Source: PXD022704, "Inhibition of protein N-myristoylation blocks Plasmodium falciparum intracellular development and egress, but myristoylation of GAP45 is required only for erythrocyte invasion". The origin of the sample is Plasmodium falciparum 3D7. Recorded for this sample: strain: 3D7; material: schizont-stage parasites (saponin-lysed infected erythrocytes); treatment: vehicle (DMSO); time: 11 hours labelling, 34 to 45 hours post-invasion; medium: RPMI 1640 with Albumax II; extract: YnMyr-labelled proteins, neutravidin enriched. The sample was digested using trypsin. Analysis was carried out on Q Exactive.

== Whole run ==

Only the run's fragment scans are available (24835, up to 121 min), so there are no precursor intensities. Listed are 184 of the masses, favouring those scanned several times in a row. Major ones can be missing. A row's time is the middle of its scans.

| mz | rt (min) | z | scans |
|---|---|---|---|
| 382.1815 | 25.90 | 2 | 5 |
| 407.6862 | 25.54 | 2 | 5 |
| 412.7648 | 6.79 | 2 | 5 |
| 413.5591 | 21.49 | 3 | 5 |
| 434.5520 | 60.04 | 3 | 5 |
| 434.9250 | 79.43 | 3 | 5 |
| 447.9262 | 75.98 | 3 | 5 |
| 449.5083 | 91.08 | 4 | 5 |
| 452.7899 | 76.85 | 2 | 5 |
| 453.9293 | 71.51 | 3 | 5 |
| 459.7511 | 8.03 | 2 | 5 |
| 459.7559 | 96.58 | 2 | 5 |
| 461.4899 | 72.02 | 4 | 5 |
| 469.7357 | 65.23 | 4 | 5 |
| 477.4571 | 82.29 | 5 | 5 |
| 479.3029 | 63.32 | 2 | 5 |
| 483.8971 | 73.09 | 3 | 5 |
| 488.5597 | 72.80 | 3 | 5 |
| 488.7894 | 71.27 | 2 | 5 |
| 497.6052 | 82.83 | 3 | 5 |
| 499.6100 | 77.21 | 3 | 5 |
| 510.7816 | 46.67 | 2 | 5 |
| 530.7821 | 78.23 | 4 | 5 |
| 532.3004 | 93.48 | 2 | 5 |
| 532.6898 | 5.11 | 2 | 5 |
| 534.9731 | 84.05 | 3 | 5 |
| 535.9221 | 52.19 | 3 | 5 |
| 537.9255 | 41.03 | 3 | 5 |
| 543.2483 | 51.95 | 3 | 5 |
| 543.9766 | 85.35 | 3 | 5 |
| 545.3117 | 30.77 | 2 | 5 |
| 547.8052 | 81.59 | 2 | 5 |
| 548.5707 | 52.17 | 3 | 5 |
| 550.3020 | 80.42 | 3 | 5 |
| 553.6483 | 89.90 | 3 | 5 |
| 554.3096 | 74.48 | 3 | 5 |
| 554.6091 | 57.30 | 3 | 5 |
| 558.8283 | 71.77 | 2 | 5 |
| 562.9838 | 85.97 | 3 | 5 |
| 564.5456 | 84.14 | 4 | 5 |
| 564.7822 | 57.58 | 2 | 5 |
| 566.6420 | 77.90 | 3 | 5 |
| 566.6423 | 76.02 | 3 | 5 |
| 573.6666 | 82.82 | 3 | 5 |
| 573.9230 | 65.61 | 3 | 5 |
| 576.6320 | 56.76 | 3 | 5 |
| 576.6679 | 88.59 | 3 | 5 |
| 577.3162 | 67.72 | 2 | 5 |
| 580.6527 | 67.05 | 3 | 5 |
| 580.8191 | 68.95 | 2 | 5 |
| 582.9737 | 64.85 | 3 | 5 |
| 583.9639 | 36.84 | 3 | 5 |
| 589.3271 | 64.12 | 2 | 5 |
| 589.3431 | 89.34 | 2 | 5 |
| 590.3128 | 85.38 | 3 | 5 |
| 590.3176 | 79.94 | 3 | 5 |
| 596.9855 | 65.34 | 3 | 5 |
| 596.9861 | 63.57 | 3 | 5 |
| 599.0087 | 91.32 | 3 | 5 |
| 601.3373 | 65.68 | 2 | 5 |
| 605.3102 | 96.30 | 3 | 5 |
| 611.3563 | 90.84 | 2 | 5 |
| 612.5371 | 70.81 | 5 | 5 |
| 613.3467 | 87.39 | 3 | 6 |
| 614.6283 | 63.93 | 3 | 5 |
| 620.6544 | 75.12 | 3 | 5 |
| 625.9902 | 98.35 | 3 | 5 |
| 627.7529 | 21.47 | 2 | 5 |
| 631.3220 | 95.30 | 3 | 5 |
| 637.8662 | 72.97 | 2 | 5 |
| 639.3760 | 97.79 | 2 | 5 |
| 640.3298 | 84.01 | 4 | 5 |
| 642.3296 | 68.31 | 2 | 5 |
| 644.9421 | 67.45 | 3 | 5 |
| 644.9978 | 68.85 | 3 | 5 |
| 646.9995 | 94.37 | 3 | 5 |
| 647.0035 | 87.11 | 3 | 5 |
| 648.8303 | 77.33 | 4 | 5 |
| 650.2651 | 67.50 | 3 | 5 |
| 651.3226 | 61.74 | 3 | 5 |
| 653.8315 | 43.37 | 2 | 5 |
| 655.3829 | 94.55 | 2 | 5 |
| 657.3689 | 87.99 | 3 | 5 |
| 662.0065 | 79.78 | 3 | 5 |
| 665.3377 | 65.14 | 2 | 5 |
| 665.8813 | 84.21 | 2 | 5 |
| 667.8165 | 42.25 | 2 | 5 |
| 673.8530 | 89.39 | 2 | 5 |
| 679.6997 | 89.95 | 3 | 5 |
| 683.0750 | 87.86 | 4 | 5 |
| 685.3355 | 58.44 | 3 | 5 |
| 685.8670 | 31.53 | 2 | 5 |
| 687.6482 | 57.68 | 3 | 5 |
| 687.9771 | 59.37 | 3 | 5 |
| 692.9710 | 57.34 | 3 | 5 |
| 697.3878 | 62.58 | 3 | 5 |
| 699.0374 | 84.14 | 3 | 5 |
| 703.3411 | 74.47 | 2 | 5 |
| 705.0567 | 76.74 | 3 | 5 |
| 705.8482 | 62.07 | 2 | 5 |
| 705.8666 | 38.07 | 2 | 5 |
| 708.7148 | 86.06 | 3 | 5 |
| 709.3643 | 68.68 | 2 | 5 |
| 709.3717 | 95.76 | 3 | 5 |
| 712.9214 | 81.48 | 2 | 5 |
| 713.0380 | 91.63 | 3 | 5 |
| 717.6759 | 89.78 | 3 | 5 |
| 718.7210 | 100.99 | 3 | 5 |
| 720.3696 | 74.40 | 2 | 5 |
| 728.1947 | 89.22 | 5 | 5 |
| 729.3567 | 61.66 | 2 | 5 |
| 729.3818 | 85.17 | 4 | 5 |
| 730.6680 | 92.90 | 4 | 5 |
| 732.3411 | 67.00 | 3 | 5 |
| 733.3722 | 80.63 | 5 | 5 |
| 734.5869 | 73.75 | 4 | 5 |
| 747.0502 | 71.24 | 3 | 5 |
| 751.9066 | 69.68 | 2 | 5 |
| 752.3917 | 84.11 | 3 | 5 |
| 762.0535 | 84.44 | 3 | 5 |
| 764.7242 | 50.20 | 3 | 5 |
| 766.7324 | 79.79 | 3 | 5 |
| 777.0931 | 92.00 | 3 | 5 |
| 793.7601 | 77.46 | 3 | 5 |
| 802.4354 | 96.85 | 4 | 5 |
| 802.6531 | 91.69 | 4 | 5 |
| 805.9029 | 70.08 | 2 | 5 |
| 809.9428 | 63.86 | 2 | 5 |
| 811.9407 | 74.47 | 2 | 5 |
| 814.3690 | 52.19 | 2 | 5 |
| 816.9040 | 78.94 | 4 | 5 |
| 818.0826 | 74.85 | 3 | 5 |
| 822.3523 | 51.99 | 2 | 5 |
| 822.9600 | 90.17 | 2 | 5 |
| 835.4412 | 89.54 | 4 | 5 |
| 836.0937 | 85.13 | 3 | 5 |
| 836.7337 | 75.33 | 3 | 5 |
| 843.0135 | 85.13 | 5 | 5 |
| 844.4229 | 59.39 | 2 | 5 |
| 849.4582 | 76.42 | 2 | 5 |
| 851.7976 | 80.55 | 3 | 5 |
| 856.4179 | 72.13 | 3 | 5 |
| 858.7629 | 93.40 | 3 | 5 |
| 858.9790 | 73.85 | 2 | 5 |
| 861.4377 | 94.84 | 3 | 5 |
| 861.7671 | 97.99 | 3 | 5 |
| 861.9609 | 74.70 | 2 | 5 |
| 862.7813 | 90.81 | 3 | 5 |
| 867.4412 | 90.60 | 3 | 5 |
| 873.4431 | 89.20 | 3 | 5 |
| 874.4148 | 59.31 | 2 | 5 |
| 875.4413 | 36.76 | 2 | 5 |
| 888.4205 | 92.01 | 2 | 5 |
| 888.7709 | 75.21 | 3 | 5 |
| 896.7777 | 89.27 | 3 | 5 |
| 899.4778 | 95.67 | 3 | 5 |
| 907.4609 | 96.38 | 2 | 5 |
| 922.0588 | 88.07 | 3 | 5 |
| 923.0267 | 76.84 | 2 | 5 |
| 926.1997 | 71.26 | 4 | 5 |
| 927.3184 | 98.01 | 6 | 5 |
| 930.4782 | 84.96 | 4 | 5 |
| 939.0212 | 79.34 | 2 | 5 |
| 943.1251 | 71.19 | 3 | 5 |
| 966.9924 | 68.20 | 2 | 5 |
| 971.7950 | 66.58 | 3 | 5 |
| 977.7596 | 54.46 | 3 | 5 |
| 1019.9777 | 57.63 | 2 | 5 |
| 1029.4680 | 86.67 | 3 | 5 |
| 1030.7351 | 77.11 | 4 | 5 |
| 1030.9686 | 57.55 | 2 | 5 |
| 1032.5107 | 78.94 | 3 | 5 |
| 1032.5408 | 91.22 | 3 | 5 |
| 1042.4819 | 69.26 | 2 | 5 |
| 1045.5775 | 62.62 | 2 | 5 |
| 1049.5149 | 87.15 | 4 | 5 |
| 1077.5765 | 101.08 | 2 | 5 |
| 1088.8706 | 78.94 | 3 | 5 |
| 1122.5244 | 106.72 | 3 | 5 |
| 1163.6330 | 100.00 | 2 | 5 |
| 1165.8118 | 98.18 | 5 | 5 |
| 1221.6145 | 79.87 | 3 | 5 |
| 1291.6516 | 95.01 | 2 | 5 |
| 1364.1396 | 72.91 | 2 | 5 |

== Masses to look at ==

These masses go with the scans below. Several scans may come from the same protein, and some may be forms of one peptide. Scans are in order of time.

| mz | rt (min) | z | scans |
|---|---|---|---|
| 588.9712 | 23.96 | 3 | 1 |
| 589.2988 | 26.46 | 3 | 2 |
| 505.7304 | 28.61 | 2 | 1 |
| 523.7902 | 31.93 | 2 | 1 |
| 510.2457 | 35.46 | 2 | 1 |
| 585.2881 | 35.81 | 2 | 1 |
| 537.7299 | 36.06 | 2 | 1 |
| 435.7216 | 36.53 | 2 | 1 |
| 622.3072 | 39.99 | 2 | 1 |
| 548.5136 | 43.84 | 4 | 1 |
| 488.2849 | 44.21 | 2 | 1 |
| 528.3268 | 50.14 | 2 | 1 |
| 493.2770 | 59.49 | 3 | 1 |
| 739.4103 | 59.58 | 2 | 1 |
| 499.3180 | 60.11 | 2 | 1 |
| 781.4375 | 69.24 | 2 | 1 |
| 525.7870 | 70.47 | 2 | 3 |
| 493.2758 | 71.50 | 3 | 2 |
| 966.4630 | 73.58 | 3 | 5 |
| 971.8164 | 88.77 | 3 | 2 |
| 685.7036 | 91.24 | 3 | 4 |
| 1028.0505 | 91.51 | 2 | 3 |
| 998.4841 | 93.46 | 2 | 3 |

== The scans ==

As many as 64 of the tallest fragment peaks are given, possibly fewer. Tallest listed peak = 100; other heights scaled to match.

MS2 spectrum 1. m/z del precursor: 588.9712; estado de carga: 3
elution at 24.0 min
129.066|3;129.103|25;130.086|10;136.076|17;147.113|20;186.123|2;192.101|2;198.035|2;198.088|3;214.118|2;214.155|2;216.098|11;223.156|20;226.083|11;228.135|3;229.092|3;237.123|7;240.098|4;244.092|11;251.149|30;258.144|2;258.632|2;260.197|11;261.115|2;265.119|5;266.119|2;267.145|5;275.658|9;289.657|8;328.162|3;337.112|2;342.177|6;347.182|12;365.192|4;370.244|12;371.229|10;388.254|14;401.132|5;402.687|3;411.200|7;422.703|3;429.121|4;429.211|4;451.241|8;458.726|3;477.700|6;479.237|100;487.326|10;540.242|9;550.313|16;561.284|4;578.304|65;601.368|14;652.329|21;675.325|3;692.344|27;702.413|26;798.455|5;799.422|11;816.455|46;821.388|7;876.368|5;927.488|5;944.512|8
Assignment: HINNVNEQNTNVQIK [almost certain]
Labelled peaks: 147.113 y1, 260.197 y2, 388.254 y3, 487.326 y4, 601.368 y5, 702.413 y6, 816.455 y7, 944.512 y8, 251.149 b2, 365.192 b3, 479.237 b4, 578.304 b5, 289.657 b5++, 692.344 b6, 821.388 b7, 411.200 b7++, 129.103 y1-H2O, 130.086 y1-NH3, 370.244 y3-H2O, 371.229 y3-NH3, 798.455 y7-H2O, 799.422 y7-NH3, 927.488 y8-NH3, 347.182 b3-H2O, 561.284 b5-NH3, 675.325 b6-NH3, 402.687 b7-NH3++, 223.156 a2, 451.241 a4, 550.313 a5, 186.123 internal NV-CO, 198.088 internal NT-H2O, 214.118 internal NV, 216.098 internal NT, 226.083 internal NE-H2O, 228.135 internal IN, 229.092 internal NN, 244.092 internal NE, 328.162 internal NNV, 342.177 internal INN, 429.211 internal NTNV

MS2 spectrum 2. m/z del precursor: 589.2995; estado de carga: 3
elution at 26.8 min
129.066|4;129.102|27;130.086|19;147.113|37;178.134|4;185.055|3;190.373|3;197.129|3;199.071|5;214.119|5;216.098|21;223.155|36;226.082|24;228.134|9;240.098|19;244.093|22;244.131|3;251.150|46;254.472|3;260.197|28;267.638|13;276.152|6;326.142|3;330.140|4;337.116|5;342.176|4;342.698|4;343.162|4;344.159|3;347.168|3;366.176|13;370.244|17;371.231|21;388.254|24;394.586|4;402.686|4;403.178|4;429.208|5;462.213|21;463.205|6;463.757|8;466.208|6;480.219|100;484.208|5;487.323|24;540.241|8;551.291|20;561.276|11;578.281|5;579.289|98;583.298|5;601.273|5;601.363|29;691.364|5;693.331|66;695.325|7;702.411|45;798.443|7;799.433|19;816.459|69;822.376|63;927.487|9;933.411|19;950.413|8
Compared with scan 1, the neutral mass is about 0.98 Da heavier. Recurring here: that scan's b2, y1, y2, y3, y4, y5, y6 and y7. Moved by the same mass: scan 1's b3 to 366.176, b4 to 480.219, b5 to 579.289, b6 to 693.331, b7 to 822.376.
Assignment: HIN[Deamidated]NVNEQNTNVQIK [highly likely]; alternatively HINN[Deamidated]VNEQNTNVQIK [less likely]
Too few site-determining ions to place the modification firmly.
Labelled peaks, taking the likeliest candidate: 147.113 y1, 260.197 y2, 388.254 y3, 487.323 y4, 601.363 y5, 702.411 y6, 816.459 y7, 251.150 b2, 366.176 b3, 480.219 b4, 579.289 b5, 693.331 b6, 347.168 b6++, 822.376 b7, 129.102 y1-H2O, 130.086 y1-NH3, 370.244 y3-H2O, 371.231 y3-NH3, 798.443 y7-H2O, 799.433 y7-NH3, 927.487 y8-NH3, 463.757 y8-H2O++, 462.213 b4-H2O, 561.276 b5-H2O, 402.686 b7-H2O++, 403.178 b7-NH3++, 933.411 b8-NH3, 223.155 a2, 551.291 a5, 583.298 precursor-H2O+++, 214.119 internal NV, 216.098 internal NT, 226.082 internal NE-H2O, 228.134 internal VQ, 244.093 internal NE, 330.140 internal NTN, 342.176 internal NVQ, 343.162 internal IN[Deamidated]N, 429.208 internal NTNV

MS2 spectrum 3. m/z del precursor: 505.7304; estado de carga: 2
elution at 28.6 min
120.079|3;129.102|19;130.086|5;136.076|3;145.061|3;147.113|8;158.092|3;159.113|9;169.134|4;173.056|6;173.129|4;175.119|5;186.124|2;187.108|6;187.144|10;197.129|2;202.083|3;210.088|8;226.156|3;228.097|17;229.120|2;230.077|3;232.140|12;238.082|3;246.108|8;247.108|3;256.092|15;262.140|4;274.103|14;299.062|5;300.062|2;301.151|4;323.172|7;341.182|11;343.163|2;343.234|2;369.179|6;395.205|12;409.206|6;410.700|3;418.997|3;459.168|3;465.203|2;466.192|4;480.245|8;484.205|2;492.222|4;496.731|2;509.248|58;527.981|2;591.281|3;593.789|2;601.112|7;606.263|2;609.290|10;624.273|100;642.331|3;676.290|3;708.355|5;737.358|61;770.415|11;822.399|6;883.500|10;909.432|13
Assignment: DGTLDNYGR [almost certain]
Labelled peaks: 175.119 y1, 232.140 y2, 395.205 y3, 509.248 y4, 624.273 y5, 737.358 y6, 369.179 y6++, 173.056 b2, 274.103 b3, 158.092 y1-NH3, 492.222 y4-NH3, 606.263 y5-H2O, 410.700 y7-H2O++, 256.092 b3-H2O, 484.205 b5-H2O, 145.061 a2, 246.108 a3, 202.083 internal DN-CO, 229.120 internal LD, 230.077 internal DN, 343.163 internal LDN, 136.076 immonium Y

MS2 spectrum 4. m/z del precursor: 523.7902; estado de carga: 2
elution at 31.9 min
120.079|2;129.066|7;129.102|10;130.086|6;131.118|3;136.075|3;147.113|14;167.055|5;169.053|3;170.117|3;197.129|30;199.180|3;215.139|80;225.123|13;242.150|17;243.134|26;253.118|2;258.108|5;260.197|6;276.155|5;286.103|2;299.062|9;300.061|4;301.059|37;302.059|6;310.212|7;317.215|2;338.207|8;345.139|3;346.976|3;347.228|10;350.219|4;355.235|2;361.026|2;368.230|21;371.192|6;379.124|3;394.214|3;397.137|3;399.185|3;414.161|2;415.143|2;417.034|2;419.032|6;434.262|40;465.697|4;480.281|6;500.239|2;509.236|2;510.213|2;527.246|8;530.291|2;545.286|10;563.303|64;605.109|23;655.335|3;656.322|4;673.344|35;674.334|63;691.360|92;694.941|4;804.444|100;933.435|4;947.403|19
Assignment: EIIQESSIK [almost certain]
Labelled peaks: 147.113 y1, 260.197 y2, 347.228 y3, 434.262 y4, 563.303 y5, 691.360 y6, 804.444 y7, 243.134 b2, 129.102 y1-H2O, 130.086 y1-NH3, 673.344 y6-H2O, 674.334 y6-NH3, 394.214 y7-NH3++, 225.123 b2-H2O, 338.207 b3-H2O, 215.139 a2, 242.150 internal IQ, 258.108 internal QE, 345.139 internal QES, 355.235 internal IIQ, 371.192 internal IQE

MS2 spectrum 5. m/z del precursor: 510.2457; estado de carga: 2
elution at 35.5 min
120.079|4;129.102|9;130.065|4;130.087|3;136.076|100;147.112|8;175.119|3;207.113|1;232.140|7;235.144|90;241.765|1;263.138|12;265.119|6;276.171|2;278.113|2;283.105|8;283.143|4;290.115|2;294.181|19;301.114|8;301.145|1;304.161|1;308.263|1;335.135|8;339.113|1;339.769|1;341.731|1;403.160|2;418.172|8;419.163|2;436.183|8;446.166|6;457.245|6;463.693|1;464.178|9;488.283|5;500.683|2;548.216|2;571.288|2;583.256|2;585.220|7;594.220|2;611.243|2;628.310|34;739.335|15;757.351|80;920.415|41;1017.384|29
Assignment: VYEGNYFK [almost certain]
Labelled peaks: 147.112 y1, 294.181 y2, 457.245 y3, 571.288 y4, 628.310 y5, 757.351 y6, 920.415 y7, 263.138 b2, 129.102 y1-H2O, 130.087 y1-NH3, 276.171 y2-H2O, 739.335 y6-H2O, 235.144 a2, 278.113 internal NY, 283.105 internal EGN-H2O, 301.114 internal EGN, 335.135 internal GNY, 464.178 internal YEGN, 120.079 immonium F, 136.076 immonium Y

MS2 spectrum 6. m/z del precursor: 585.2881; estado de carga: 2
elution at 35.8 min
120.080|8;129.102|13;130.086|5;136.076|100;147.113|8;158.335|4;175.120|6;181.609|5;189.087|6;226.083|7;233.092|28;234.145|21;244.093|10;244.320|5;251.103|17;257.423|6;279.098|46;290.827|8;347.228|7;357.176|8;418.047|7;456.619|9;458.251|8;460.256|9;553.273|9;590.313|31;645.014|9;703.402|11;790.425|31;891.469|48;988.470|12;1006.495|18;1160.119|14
Assignment: YDTSINEISK [almost certain]
Labelled peaks: 147.113 y1, 234.145 y2, 347.228 y3, 590.313 y5, 703.402 y6, 790.425 y7, 891.469 y8, 1006.495 y9, 279.098 b2, 129.102 y1-H2O, 130.086 y1-NH3, 251.103 a2, 189.087 internal TS, 226.083 internal NE-H2O, 244.093 internal NE, 357.176 internal INE, 136.076 immonium Y

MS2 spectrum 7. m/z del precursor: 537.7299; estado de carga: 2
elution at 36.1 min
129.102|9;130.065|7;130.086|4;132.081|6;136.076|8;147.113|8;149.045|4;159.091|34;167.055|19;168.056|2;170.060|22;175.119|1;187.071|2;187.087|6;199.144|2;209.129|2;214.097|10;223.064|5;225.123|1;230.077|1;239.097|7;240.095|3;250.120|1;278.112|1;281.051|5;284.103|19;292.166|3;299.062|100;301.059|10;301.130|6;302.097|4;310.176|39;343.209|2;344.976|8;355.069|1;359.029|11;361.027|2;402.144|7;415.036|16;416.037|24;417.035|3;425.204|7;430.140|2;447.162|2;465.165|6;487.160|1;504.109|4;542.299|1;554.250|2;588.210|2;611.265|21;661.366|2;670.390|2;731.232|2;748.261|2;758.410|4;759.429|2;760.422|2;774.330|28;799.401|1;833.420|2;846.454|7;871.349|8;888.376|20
Assignment: WNYGEDYK [almost certain]
Labelled peaks: 147.113 y1, 310.176 y2, 425.204 y3, 554.250 y4, 611.265 y5, 774.330 y6, 888.376 y7, 301.130 b2, 129.102 y1-H2O, 130.086 y1-NH3, 292.166 y2-H2O, 871.349 y7-NH3, 284.103 b2-NH3, 447.162 b3-NH3, 748.261 b6-NH3, 302.097 internal GED, 465.165 internal YGED, 136.076 immonium Y, 159.091 immonium W

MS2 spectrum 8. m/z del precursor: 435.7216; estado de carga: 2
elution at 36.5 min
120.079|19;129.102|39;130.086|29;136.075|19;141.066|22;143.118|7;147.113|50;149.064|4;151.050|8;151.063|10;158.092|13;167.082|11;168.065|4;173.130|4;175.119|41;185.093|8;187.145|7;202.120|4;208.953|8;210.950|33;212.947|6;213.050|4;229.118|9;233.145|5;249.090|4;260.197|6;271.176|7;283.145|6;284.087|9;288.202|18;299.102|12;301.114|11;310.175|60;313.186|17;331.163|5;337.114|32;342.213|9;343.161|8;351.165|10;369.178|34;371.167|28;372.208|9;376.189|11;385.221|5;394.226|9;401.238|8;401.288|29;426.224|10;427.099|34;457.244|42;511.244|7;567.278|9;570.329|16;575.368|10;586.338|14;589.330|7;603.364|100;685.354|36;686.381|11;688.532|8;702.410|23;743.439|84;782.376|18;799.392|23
Assignment: ANDLFYK [almost certain]
Labelled peaks: 147.113 y1, 310.175 y2, 457.244 y3, 570.329 y4, 685.354 y5, 799.392 y6, 301.114 b3, 129.102 y1-H2O, 130.086 y1-NH3, 782.376 y6-NH3, 284.087 b3-NH3, 158.092 a2, 343.161 internal NDL, 120.079 immonium F, 136.075 immonium Y

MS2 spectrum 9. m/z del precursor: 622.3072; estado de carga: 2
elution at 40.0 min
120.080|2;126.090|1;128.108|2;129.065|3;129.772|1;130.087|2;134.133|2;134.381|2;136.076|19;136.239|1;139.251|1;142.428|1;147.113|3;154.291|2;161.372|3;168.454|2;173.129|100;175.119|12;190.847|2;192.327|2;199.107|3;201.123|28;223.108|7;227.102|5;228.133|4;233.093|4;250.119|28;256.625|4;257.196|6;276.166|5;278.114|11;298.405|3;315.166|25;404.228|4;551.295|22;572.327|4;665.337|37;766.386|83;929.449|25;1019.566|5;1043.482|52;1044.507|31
Assignment: SINYTNFQTR [almost certain]
Labelled peaks: 175.119 y1, 276.166 y2, 404.228 y3, 551.295 y4, 665.337 y5, 766.386 y6, 929.449 y7, 1043.482 y8, 201.123 b2, 315.166 b3, 173.129 a2, 228.133 internal IN, 250.119 internal NY-CO, 278.114 internal NY, 120.080 immonium F, 136.076 immonium Y

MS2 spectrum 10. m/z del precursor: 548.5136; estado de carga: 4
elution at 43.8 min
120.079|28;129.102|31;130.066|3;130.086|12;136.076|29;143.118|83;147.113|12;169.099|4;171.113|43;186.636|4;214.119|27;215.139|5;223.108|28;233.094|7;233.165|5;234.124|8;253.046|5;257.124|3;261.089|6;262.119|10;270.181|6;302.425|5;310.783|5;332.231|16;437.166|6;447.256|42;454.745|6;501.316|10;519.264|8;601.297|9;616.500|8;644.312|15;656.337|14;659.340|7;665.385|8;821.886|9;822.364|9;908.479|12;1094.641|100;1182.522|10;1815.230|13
Assignment: GIVNFNDGSSYEGEFKN[Deamidated]GKK [highly likely]
Labelled peaks: 147.113 y1, 332.231 y3, 447.256 y4, 908.479 y8, 454.745 y8++, 519.264 y9++, 644.312 y11++, 171.113 b2, 270.181 b3, 129.102 y1-H2O, 130.086 y1-NH3, 822.364 y15-NH3++, 143.118 a2, 214.119 internal VN, 234.124 internal NF-CO, 262.119 internal NF, 437.166 internal SYEG, 120.079 immonium F, 136.076 immonium Y

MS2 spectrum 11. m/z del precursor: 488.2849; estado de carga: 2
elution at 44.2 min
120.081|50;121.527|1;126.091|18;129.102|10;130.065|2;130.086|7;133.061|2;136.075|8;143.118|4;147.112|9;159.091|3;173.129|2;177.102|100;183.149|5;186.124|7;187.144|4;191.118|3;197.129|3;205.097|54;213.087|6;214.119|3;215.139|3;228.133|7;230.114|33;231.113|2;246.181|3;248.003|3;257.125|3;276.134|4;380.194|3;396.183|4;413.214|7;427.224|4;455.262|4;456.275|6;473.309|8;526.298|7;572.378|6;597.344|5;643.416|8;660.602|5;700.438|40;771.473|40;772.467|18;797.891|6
Assignment: GFAGAVNIVK [almost certain]
Labelled peaks: 147.112 y1, 246.181 y2, 473.309 y4, 572.378 y5, 643.416 y6, 700.438 y7, 771.473 y8, 205.097 b2, 276.134 b3, 129.102 y1-H2O, 130.086 y1-NH3, 177.102 a2, 186.124 internal VN-CO, 214.119 internal VN, 228.133 internal NI, 120.081 immonium F

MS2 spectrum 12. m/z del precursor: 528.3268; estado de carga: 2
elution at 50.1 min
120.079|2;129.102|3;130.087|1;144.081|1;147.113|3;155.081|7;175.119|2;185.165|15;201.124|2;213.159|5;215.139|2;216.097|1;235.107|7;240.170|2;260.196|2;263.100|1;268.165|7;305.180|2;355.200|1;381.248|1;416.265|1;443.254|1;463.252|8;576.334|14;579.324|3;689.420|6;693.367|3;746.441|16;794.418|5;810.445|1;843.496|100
Assignment: VIPGILSATGK [almost certain]
Labelled peaks: 147.113 y1, 305.180 y3, 463.252 y5, 576.334 y6, 689.420 y7, 746.441 y8, 843.496 y9, 213.159 b2, 129.102 y1-H2O, 130.087 y1-NH3, 185.165 a2, 155.081 internal PG, 201.124 internal LS, 268.165 internal IPG, 381.248 internal IPGI

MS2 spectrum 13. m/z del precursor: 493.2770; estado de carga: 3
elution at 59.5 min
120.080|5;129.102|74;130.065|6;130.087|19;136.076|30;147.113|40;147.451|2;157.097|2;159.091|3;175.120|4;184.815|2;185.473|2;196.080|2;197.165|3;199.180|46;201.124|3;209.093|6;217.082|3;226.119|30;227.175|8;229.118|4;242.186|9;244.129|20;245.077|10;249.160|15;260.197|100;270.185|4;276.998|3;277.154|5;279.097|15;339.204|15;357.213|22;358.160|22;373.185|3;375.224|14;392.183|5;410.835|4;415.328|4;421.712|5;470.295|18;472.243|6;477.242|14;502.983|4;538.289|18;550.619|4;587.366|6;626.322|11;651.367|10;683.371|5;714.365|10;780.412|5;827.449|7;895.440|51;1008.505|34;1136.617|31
Assignment: ILDKIDEIYDIK [almost certain]
Labelled peaks: 147.113 y1, 260.197 y2, 375.224 y3, 538.289 y4, 651.367 y5, 780.412 y6, 895.440 y7, 1136.617 y9, 626.322 y10++, 227.175 b2, 470.295 b4, 827.449 b7, 129.102 y1-H2O, 130.087 y1-NH3, 242.186 y2-H2O, 357.213 y3-H2O, 199.180 a2, 201.124 internal LD-CO, 217.082 internal DE-CO, 229.118 internal LD, 244.129 internal DK, 245.077 internal DE, 249.160 internal IY-CO, 277.154 internal IY, 279.097 internal YD, 358.160 internal IDE, 392.183 internal IYD, 472.243 internal DKID, 136.076 immonium Y

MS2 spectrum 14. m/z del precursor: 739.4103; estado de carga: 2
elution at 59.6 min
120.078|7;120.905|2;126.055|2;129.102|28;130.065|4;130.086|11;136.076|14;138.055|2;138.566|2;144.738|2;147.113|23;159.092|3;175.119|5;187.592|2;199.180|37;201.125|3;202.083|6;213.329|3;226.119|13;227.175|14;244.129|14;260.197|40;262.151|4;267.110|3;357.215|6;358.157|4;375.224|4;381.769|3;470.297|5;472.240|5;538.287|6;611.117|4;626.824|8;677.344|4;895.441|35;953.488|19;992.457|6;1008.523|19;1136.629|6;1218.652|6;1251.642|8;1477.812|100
Same neutral mass as scan 13, in a different charge state and at about the same time. Shared peaks include scan 13's b2, b4, y1, y2, y3, y4, y7 and y9.
Assignment: ILDKIDEIYDIK [almost certain]
Labelled peaks: 147.113 y1, 260.197 y2, 375.224 y3, 538.287 y4, 895.441 y7, 1008.523 y8, 1136.629 y9, 1251.642 y10, 227.175 b2, 470.297 b4, 129.102 y1-H2O, 130.086 y1-NH3, 357.215 y3-H2O, 199.180 a2, 1477.812 precursor, 244.129 internal DK, 472.240 internal DKID, 136.076 immonium Y

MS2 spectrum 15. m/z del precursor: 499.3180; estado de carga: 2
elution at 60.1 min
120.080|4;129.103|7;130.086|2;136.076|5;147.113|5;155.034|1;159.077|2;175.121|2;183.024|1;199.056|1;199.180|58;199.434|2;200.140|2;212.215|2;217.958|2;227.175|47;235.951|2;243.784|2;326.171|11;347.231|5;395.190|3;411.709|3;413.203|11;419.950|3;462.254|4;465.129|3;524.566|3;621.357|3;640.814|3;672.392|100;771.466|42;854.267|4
Assignment: LIVPLDSIK [almost certain]
Labelled peaks: 147.113 y1, 347.231 y3, 462.254 y4, 672.392 y6, 771.466 y7, 227.175 b2, 129.103 y1-H2O, 130.086 y1-NH3, 199.180 a2, 326.171 internal PLD, 413.203 internal PLDS

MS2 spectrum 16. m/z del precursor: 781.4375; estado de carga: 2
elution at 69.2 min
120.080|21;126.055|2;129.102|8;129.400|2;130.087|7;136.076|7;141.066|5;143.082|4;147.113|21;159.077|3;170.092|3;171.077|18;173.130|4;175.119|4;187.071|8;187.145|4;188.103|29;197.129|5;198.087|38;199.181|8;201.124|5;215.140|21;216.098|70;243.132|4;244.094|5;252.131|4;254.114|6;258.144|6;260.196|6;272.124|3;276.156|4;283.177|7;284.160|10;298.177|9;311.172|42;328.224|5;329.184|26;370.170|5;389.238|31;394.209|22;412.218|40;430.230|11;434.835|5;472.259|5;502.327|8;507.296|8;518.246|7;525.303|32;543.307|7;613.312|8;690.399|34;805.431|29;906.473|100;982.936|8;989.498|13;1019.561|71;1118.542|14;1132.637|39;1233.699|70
Assignment: NTITLITDTSILEK [almost certain]
Labelled peaks: 147.113 y1, 276.156 y2, 389.238 y3, 502.327 y4, 690.399 y6, 805.431 y7, 906.473 y8, 1019.561 y9, 1132.637 y10, 1233.699 y11, 216.098 b2, 329.184 b3, 430.230 b4, 543.307 b5, 129.102 y1-H2O, 130.087 y1-NH3, 258.144 y2-H2O, 394.209 y7-H2O++, 198.087 b2-H2O, 311.172 b3-H2O, 412.218 b4-H2O, 525.303 b5-H2O, 188.103 a2, 173.130 internal SI-CO, 187.145 internal TI-CO, 197.129 internal TI-H2O, 201.124 internal SI, 215.140 internal TI, 243.132 internal LE, 328.224 internal ITL

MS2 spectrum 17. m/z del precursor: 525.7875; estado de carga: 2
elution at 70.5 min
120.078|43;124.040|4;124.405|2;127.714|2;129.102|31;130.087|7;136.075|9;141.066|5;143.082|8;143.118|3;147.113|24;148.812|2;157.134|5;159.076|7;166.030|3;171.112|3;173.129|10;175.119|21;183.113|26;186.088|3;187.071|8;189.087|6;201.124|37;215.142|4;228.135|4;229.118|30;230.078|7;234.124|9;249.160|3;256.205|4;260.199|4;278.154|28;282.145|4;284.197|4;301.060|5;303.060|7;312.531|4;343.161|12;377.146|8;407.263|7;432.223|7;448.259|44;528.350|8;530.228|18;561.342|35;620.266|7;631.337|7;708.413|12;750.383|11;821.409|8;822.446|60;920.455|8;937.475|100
Assignment: IDNFLGIMK [almost certain]
Labelled peaks: 147.113 y1, 278.154 y2, 448.259 y4, 561.342 y5, 708.413 y6, 822.446 y7, 937.475 y8, 229.118 b2, 343.161 b3, 129.102 y1-H2O, 130.087 y1-NH3, 920.455 y8-NH3, 201.124 a2, 143.118 internal LG-CO, 171.112 internal LG, 230.078 internal DN, 284.197 internal LGI, 377.146 internal DNF, 432.223 internal NFLG, 120.078 immonium F

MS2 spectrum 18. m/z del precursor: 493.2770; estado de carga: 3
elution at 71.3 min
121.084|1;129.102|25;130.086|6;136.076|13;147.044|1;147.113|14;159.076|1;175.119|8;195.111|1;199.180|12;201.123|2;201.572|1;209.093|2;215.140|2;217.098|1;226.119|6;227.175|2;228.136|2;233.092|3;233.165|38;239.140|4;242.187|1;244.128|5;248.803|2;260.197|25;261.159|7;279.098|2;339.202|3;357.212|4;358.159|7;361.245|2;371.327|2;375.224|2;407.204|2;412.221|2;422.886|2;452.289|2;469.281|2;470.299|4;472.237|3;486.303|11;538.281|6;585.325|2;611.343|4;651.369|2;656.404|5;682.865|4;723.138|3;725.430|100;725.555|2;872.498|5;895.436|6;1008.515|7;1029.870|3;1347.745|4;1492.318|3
Same precursor as scan 13, but 12 min later. The peaks in common include scan 13's b2, b4, y1, y2, y3, y4, y5 and y7.
Assignment: ILDKIDEIYDIK [almost certain]
Labelled peaks: 147.113 y1, 260.197 y2, 375.224 y3, 538.281 y4, 651.369 y5, 895.436 y7, 1008.515 y8, 682.865 y11++, 227.175 b2, 470.299 b4, 129.102 y1-H2O, 130.086 y1-NH3, 242.187 y2-H2O, 357.212 y3-H2O, 452.289 b4-H2O, 199.180 a2, 358.159 internal IDE, 472.237 internal DKID, 136.076 immonium Y

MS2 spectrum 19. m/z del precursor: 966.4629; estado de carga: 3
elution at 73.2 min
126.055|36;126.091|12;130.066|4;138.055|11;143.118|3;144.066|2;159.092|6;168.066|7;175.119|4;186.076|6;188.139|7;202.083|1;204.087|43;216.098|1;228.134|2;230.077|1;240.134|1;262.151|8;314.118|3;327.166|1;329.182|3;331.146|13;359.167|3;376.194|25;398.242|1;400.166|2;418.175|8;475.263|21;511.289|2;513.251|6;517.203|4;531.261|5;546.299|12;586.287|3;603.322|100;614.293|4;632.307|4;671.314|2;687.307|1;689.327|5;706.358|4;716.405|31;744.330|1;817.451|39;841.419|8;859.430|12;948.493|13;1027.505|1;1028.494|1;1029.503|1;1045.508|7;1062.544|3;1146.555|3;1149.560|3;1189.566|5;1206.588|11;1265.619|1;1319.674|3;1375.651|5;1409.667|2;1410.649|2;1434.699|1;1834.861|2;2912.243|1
Assignment: unknown

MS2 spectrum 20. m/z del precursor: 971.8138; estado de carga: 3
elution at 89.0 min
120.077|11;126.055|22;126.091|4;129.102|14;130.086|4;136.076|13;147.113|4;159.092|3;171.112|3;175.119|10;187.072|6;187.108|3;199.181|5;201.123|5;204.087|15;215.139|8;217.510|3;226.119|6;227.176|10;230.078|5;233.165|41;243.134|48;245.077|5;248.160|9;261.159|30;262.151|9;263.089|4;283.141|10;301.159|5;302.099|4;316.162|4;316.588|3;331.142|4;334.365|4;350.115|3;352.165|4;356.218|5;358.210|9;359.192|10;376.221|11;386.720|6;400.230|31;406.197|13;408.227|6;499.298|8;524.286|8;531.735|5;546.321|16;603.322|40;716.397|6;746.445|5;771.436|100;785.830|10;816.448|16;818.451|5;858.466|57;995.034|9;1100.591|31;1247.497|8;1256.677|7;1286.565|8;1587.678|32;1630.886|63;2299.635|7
Assignment: IFFGAFKDDNMDGEILEISPQGIQTK [highly likely]
Labelled peaks: 147.113 y1, 248.160 y2, 376.221 y3, 546.321 y5, 771.436 y7, 858.466 y8, 1100.591 y10, 261.159 b2, 408.227 b3, 1587.678 b14, 129.102 y1-H2O, 130.086 y1-NH3, 358.210 y3-H2O, 359.192 y3-NH3, 785.830 b14-NH3++, 233.165 a2, 171.112 internal GI, 187.072 internal GE, 199.181 internal IL-CO, 201.123 internal IS, 215.139 internal EI-CO, 226.119 internal PQ, 227.176 internal IL, 230.078 internal DN, 243.134 internal EI, 283.141 internal PQG, 302.099 internal DGE, 352.165 internal FFG, 356.218 internal EIL, 524.286 internal PQGIQ

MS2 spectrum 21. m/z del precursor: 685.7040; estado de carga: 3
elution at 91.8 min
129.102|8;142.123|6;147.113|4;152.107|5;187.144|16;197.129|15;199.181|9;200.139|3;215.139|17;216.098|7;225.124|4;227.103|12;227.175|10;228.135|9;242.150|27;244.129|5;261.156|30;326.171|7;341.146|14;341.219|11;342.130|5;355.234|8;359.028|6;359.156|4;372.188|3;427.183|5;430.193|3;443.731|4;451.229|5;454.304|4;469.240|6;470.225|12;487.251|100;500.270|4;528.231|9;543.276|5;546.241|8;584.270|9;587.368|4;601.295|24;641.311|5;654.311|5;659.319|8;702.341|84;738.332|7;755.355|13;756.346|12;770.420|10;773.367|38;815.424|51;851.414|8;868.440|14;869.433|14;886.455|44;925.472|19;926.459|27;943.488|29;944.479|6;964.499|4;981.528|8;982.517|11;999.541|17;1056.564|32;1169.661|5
Assignment: LTESDLNILLQITNPENK [almost certain]
Labelled peaks: 147.113 y1, 261.156 y2, 487.251 y4, 244.129 y4++, 601.295 y5, 702.341 y6, 815.424 y7, 943.488 y8, 1056.564 y9, 1169.661 y10, 215.139 b2, 546.241 b5, 659.319 b6, 773.367 b7, 886.455 b8, 999.541 b9, 129.102 y1-H2O, 372.188 y3-H2O, 469.240 y4-H2O, 470.225 y4-NH3, 584.270 y5-NH3, 925.472 y8-H2O, 926.459 y8-NH3, 197.129 b2-H2O, 326.171 b3-H2O, 528.231 b5-H2O, 641.311 b6-H2O, 755.355 b7-H2O, 756.346 b7-NH3, 868.440 b8-H2O, 869.433 b8-NH3, 981.528 b9-H2O, 982.517 b9-NH3, 187.144 a2, 199.181 internal IL-CO, 200.139 internal LN-CO, 216.098 internal TN, 227.103 internal PE, 227.175 internal IL, 228.135 internal LN, 242.150 internal LQ, 341.146 internal NPE, 341.219 internal LNI, 355.234 internal LLQ, 430.193 internal SDLN, 454.304 internal LNIL

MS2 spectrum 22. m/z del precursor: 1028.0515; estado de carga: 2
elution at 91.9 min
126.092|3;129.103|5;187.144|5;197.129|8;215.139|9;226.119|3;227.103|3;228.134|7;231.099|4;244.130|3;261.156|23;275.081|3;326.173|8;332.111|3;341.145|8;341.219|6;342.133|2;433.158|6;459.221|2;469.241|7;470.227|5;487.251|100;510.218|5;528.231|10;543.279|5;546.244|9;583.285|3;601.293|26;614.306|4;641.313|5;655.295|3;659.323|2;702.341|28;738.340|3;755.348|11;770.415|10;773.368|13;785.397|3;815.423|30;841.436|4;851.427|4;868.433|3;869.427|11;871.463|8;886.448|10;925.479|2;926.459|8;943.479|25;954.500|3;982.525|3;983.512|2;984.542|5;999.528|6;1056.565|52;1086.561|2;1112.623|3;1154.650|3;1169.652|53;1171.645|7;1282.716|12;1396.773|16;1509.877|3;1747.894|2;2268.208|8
Same neutral mass as scan 21, in a different charge state and at about the same time. The peaks in common include that scan's y2, y4, y5, y6, y7, y8, y9 and y10.
Assignment: LTESDLNILLQITNPENK [almost certain]
Labelled peaks: 261.156 y2, 487.251 y4, 601.293 y5, 702.341 y6, 815.423 y7, 943.479 y8, 1056.565 y9, 1169.652 y10, 1282.716 y11, 1396.773 y12, 1509.877 y13, 215.139 b2, 546.244 b5, 659.323 b6, 773.368 b7, 886.448 b8, 999.528 b9, 1112.623 b10, 129.103 y1-H2O, 244.130 y2-NH3, 469.241 y4-H2O, 470.227 y4-NH3, 583.285 y5-H2O, 925.479 y8-H2O, 926.459 y8-NH3, 197.129 b2-H2O, 326.173 b3-H2O, 528.231 b5-H2O, 641.313 b6-H2O, 755.348 b7-H2O, 868.433 b8-H2O, 869.427 b8-NH3, 982.525 b9-NH3, 187.144 a2, 227.103 internal PE, 228.134 internal LN, 231.099 internal TE, 332.111 internal ESD, 341.145 internal NPE, 341.219 internal LNI, 433.158 internal TESD
Apparently also in the isolation window: VADDLLFEGLLTPEGAQIR, charge 2, m/z 1029.05; its peaks: 770.415 y7, 871.463 y8, 984.542 y9, 1154.650 y11

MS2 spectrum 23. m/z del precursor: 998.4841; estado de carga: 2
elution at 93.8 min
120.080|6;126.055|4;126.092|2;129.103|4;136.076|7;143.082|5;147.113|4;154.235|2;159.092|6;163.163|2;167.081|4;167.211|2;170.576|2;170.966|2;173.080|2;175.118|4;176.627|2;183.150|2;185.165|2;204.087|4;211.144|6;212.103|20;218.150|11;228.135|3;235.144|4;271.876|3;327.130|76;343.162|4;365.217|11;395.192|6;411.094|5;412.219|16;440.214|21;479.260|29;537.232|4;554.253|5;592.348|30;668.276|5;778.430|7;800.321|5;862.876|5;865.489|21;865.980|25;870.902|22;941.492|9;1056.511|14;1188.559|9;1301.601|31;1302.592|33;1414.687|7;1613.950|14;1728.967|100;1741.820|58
Assignment: AALPNDINMDYWLNFAK [almost certain]
Labelled peaks: 147.113 y1, 218.150 y2, 365.217 y3, 479.260 y4, 592.348 y5, 778.430 y6, 941.492 y7, 1056.511 y8, 1301.601 y10, 1414.687 y11, 870.902 y14++, 143.082 b2, 129.103 y1-H2O, 327.130 internal PND, 343.162 internal NDI, 440.214 internal LPND, 554.253 internal PNDIN, 120.080 immonium F, 136.076 immonium Y, 159.092 immonium W

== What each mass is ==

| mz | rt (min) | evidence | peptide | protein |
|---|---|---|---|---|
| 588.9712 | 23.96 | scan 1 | HINNVNEQNTNVQIK | Myosin essential light chain ELC (Q8IJM4) |
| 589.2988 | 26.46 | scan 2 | HIN[Deamidated]NVNEQNTNVQIK (site uncertain) | Myosin essential light chain ELC (Q8IJM4) |
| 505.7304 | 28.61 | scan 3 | DGTLDNYGR | MORN repeat protein, putative (Q8IKL8) |
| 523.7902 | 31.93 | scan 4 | EIIQESSIK | MORN repeat protein, putative (Q8IKL8) |
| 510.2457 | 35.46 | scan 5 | VYEGNYFK | MORN repeat protein, putative (Q8IKL8) |
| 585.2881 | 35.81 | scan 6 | YDTSINEISK | RH1 |
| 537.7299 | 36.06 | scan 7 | WNYGEDYK | MORN repeat protein, putative (Q8IKL8) |
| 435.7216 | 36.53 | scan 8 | ANDLFYK | RH1 |
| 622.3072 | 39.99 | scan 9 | SINYTNFQTR | Myosin E, putative (C6KSY1) |
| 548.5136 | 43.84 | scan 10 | GIVNFNDGSSYEGEFKN[Deamidated]GKK | MORN repeat protein, putative (Q8IKL8) |
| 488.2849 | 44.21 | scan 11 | GFAGAVNIVK | Myosin E, putative (C6KSY1) |
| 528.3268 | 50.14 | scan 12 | VIPGILSATGK | Citrate synthase (Q8I6U7) |
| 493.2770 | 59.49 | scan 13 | ILDKIDEIYDIK | MORN repeat protein, putative (Q8IKL8) |
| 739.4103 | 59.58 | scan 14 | ILDKIDEIYDIK | MORN repeat protein, putative (Q8IKL8) |
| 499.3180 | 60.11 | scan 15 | LIVPLDSIK | RH1 |
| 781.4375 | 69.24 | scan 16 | NTITLITDTSILEK | Citrate synthase (Q8I6U7) |
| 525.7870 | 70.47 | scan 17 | IDNFLGIMK | Myosin essential light chain ELC (Q8IJM4) |
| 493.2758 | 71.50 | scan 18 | ILDKIDEIYDIK | MORN repeat protein, putative (Q8IKL8) |
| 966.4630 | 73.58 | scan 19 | unknown | - |
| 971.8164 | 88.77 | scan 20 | IFFGAFKDDNMDGEILEISPQGIQTK | MORN repeat protein, putative (Q8IKL8) |
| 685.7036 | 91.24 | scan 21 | LTESDLNILLQITNPENK | Myosin essential light chain ELC (Q8IJM4) |
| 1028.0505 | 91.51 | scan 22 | LTESDLNILLQITNPENK | Myosin essential light chain ELC (Q8IJM4) |
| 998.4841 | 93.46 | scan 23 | AALPNDINMDYWLNFAK | Myosin essential light chain ELC (Q8IJM4) |

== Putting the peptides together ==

- Scans 1, 2, 17, 21, 22 and 23: 4 peptides of Myosin essential light chain ELC (PF3D7_1017500, Q8IJM4). These scans cover residues 45-61, 72-95 and 101-118 of its 134 residues.
- Scans 3, 4, 5, 7, 10, 13, 14, 18 and 20: 7 peptides of MORN repeat protein, putative (PF3D7_1461400, Q8IKL8). These scans cover residues 63-82, 171-179, 205-220, 236-261 and 272-292 of its 322 residues.
- Scans 6, 8 and 15: 3 peptides of Reticulocyte-binding protein homolog 1 (RH1, P86148). These scans cover residues 481-490, 945-953 and 1507-1513 of its 2971 residues.
- Scans 9 and 11: 2 peptides of Myosin E, putative (PF3D7_0613900, C6KSY1). These scans cover residues 2040-2049 and 2119-2128 of its 2153 residues.
- Scans 12 and 16: 2 peptides of Citrate synthase (PF3D7_1022500, Q8I6U7). These scans cover residues 158-171 and 474-484 of its 563 residues.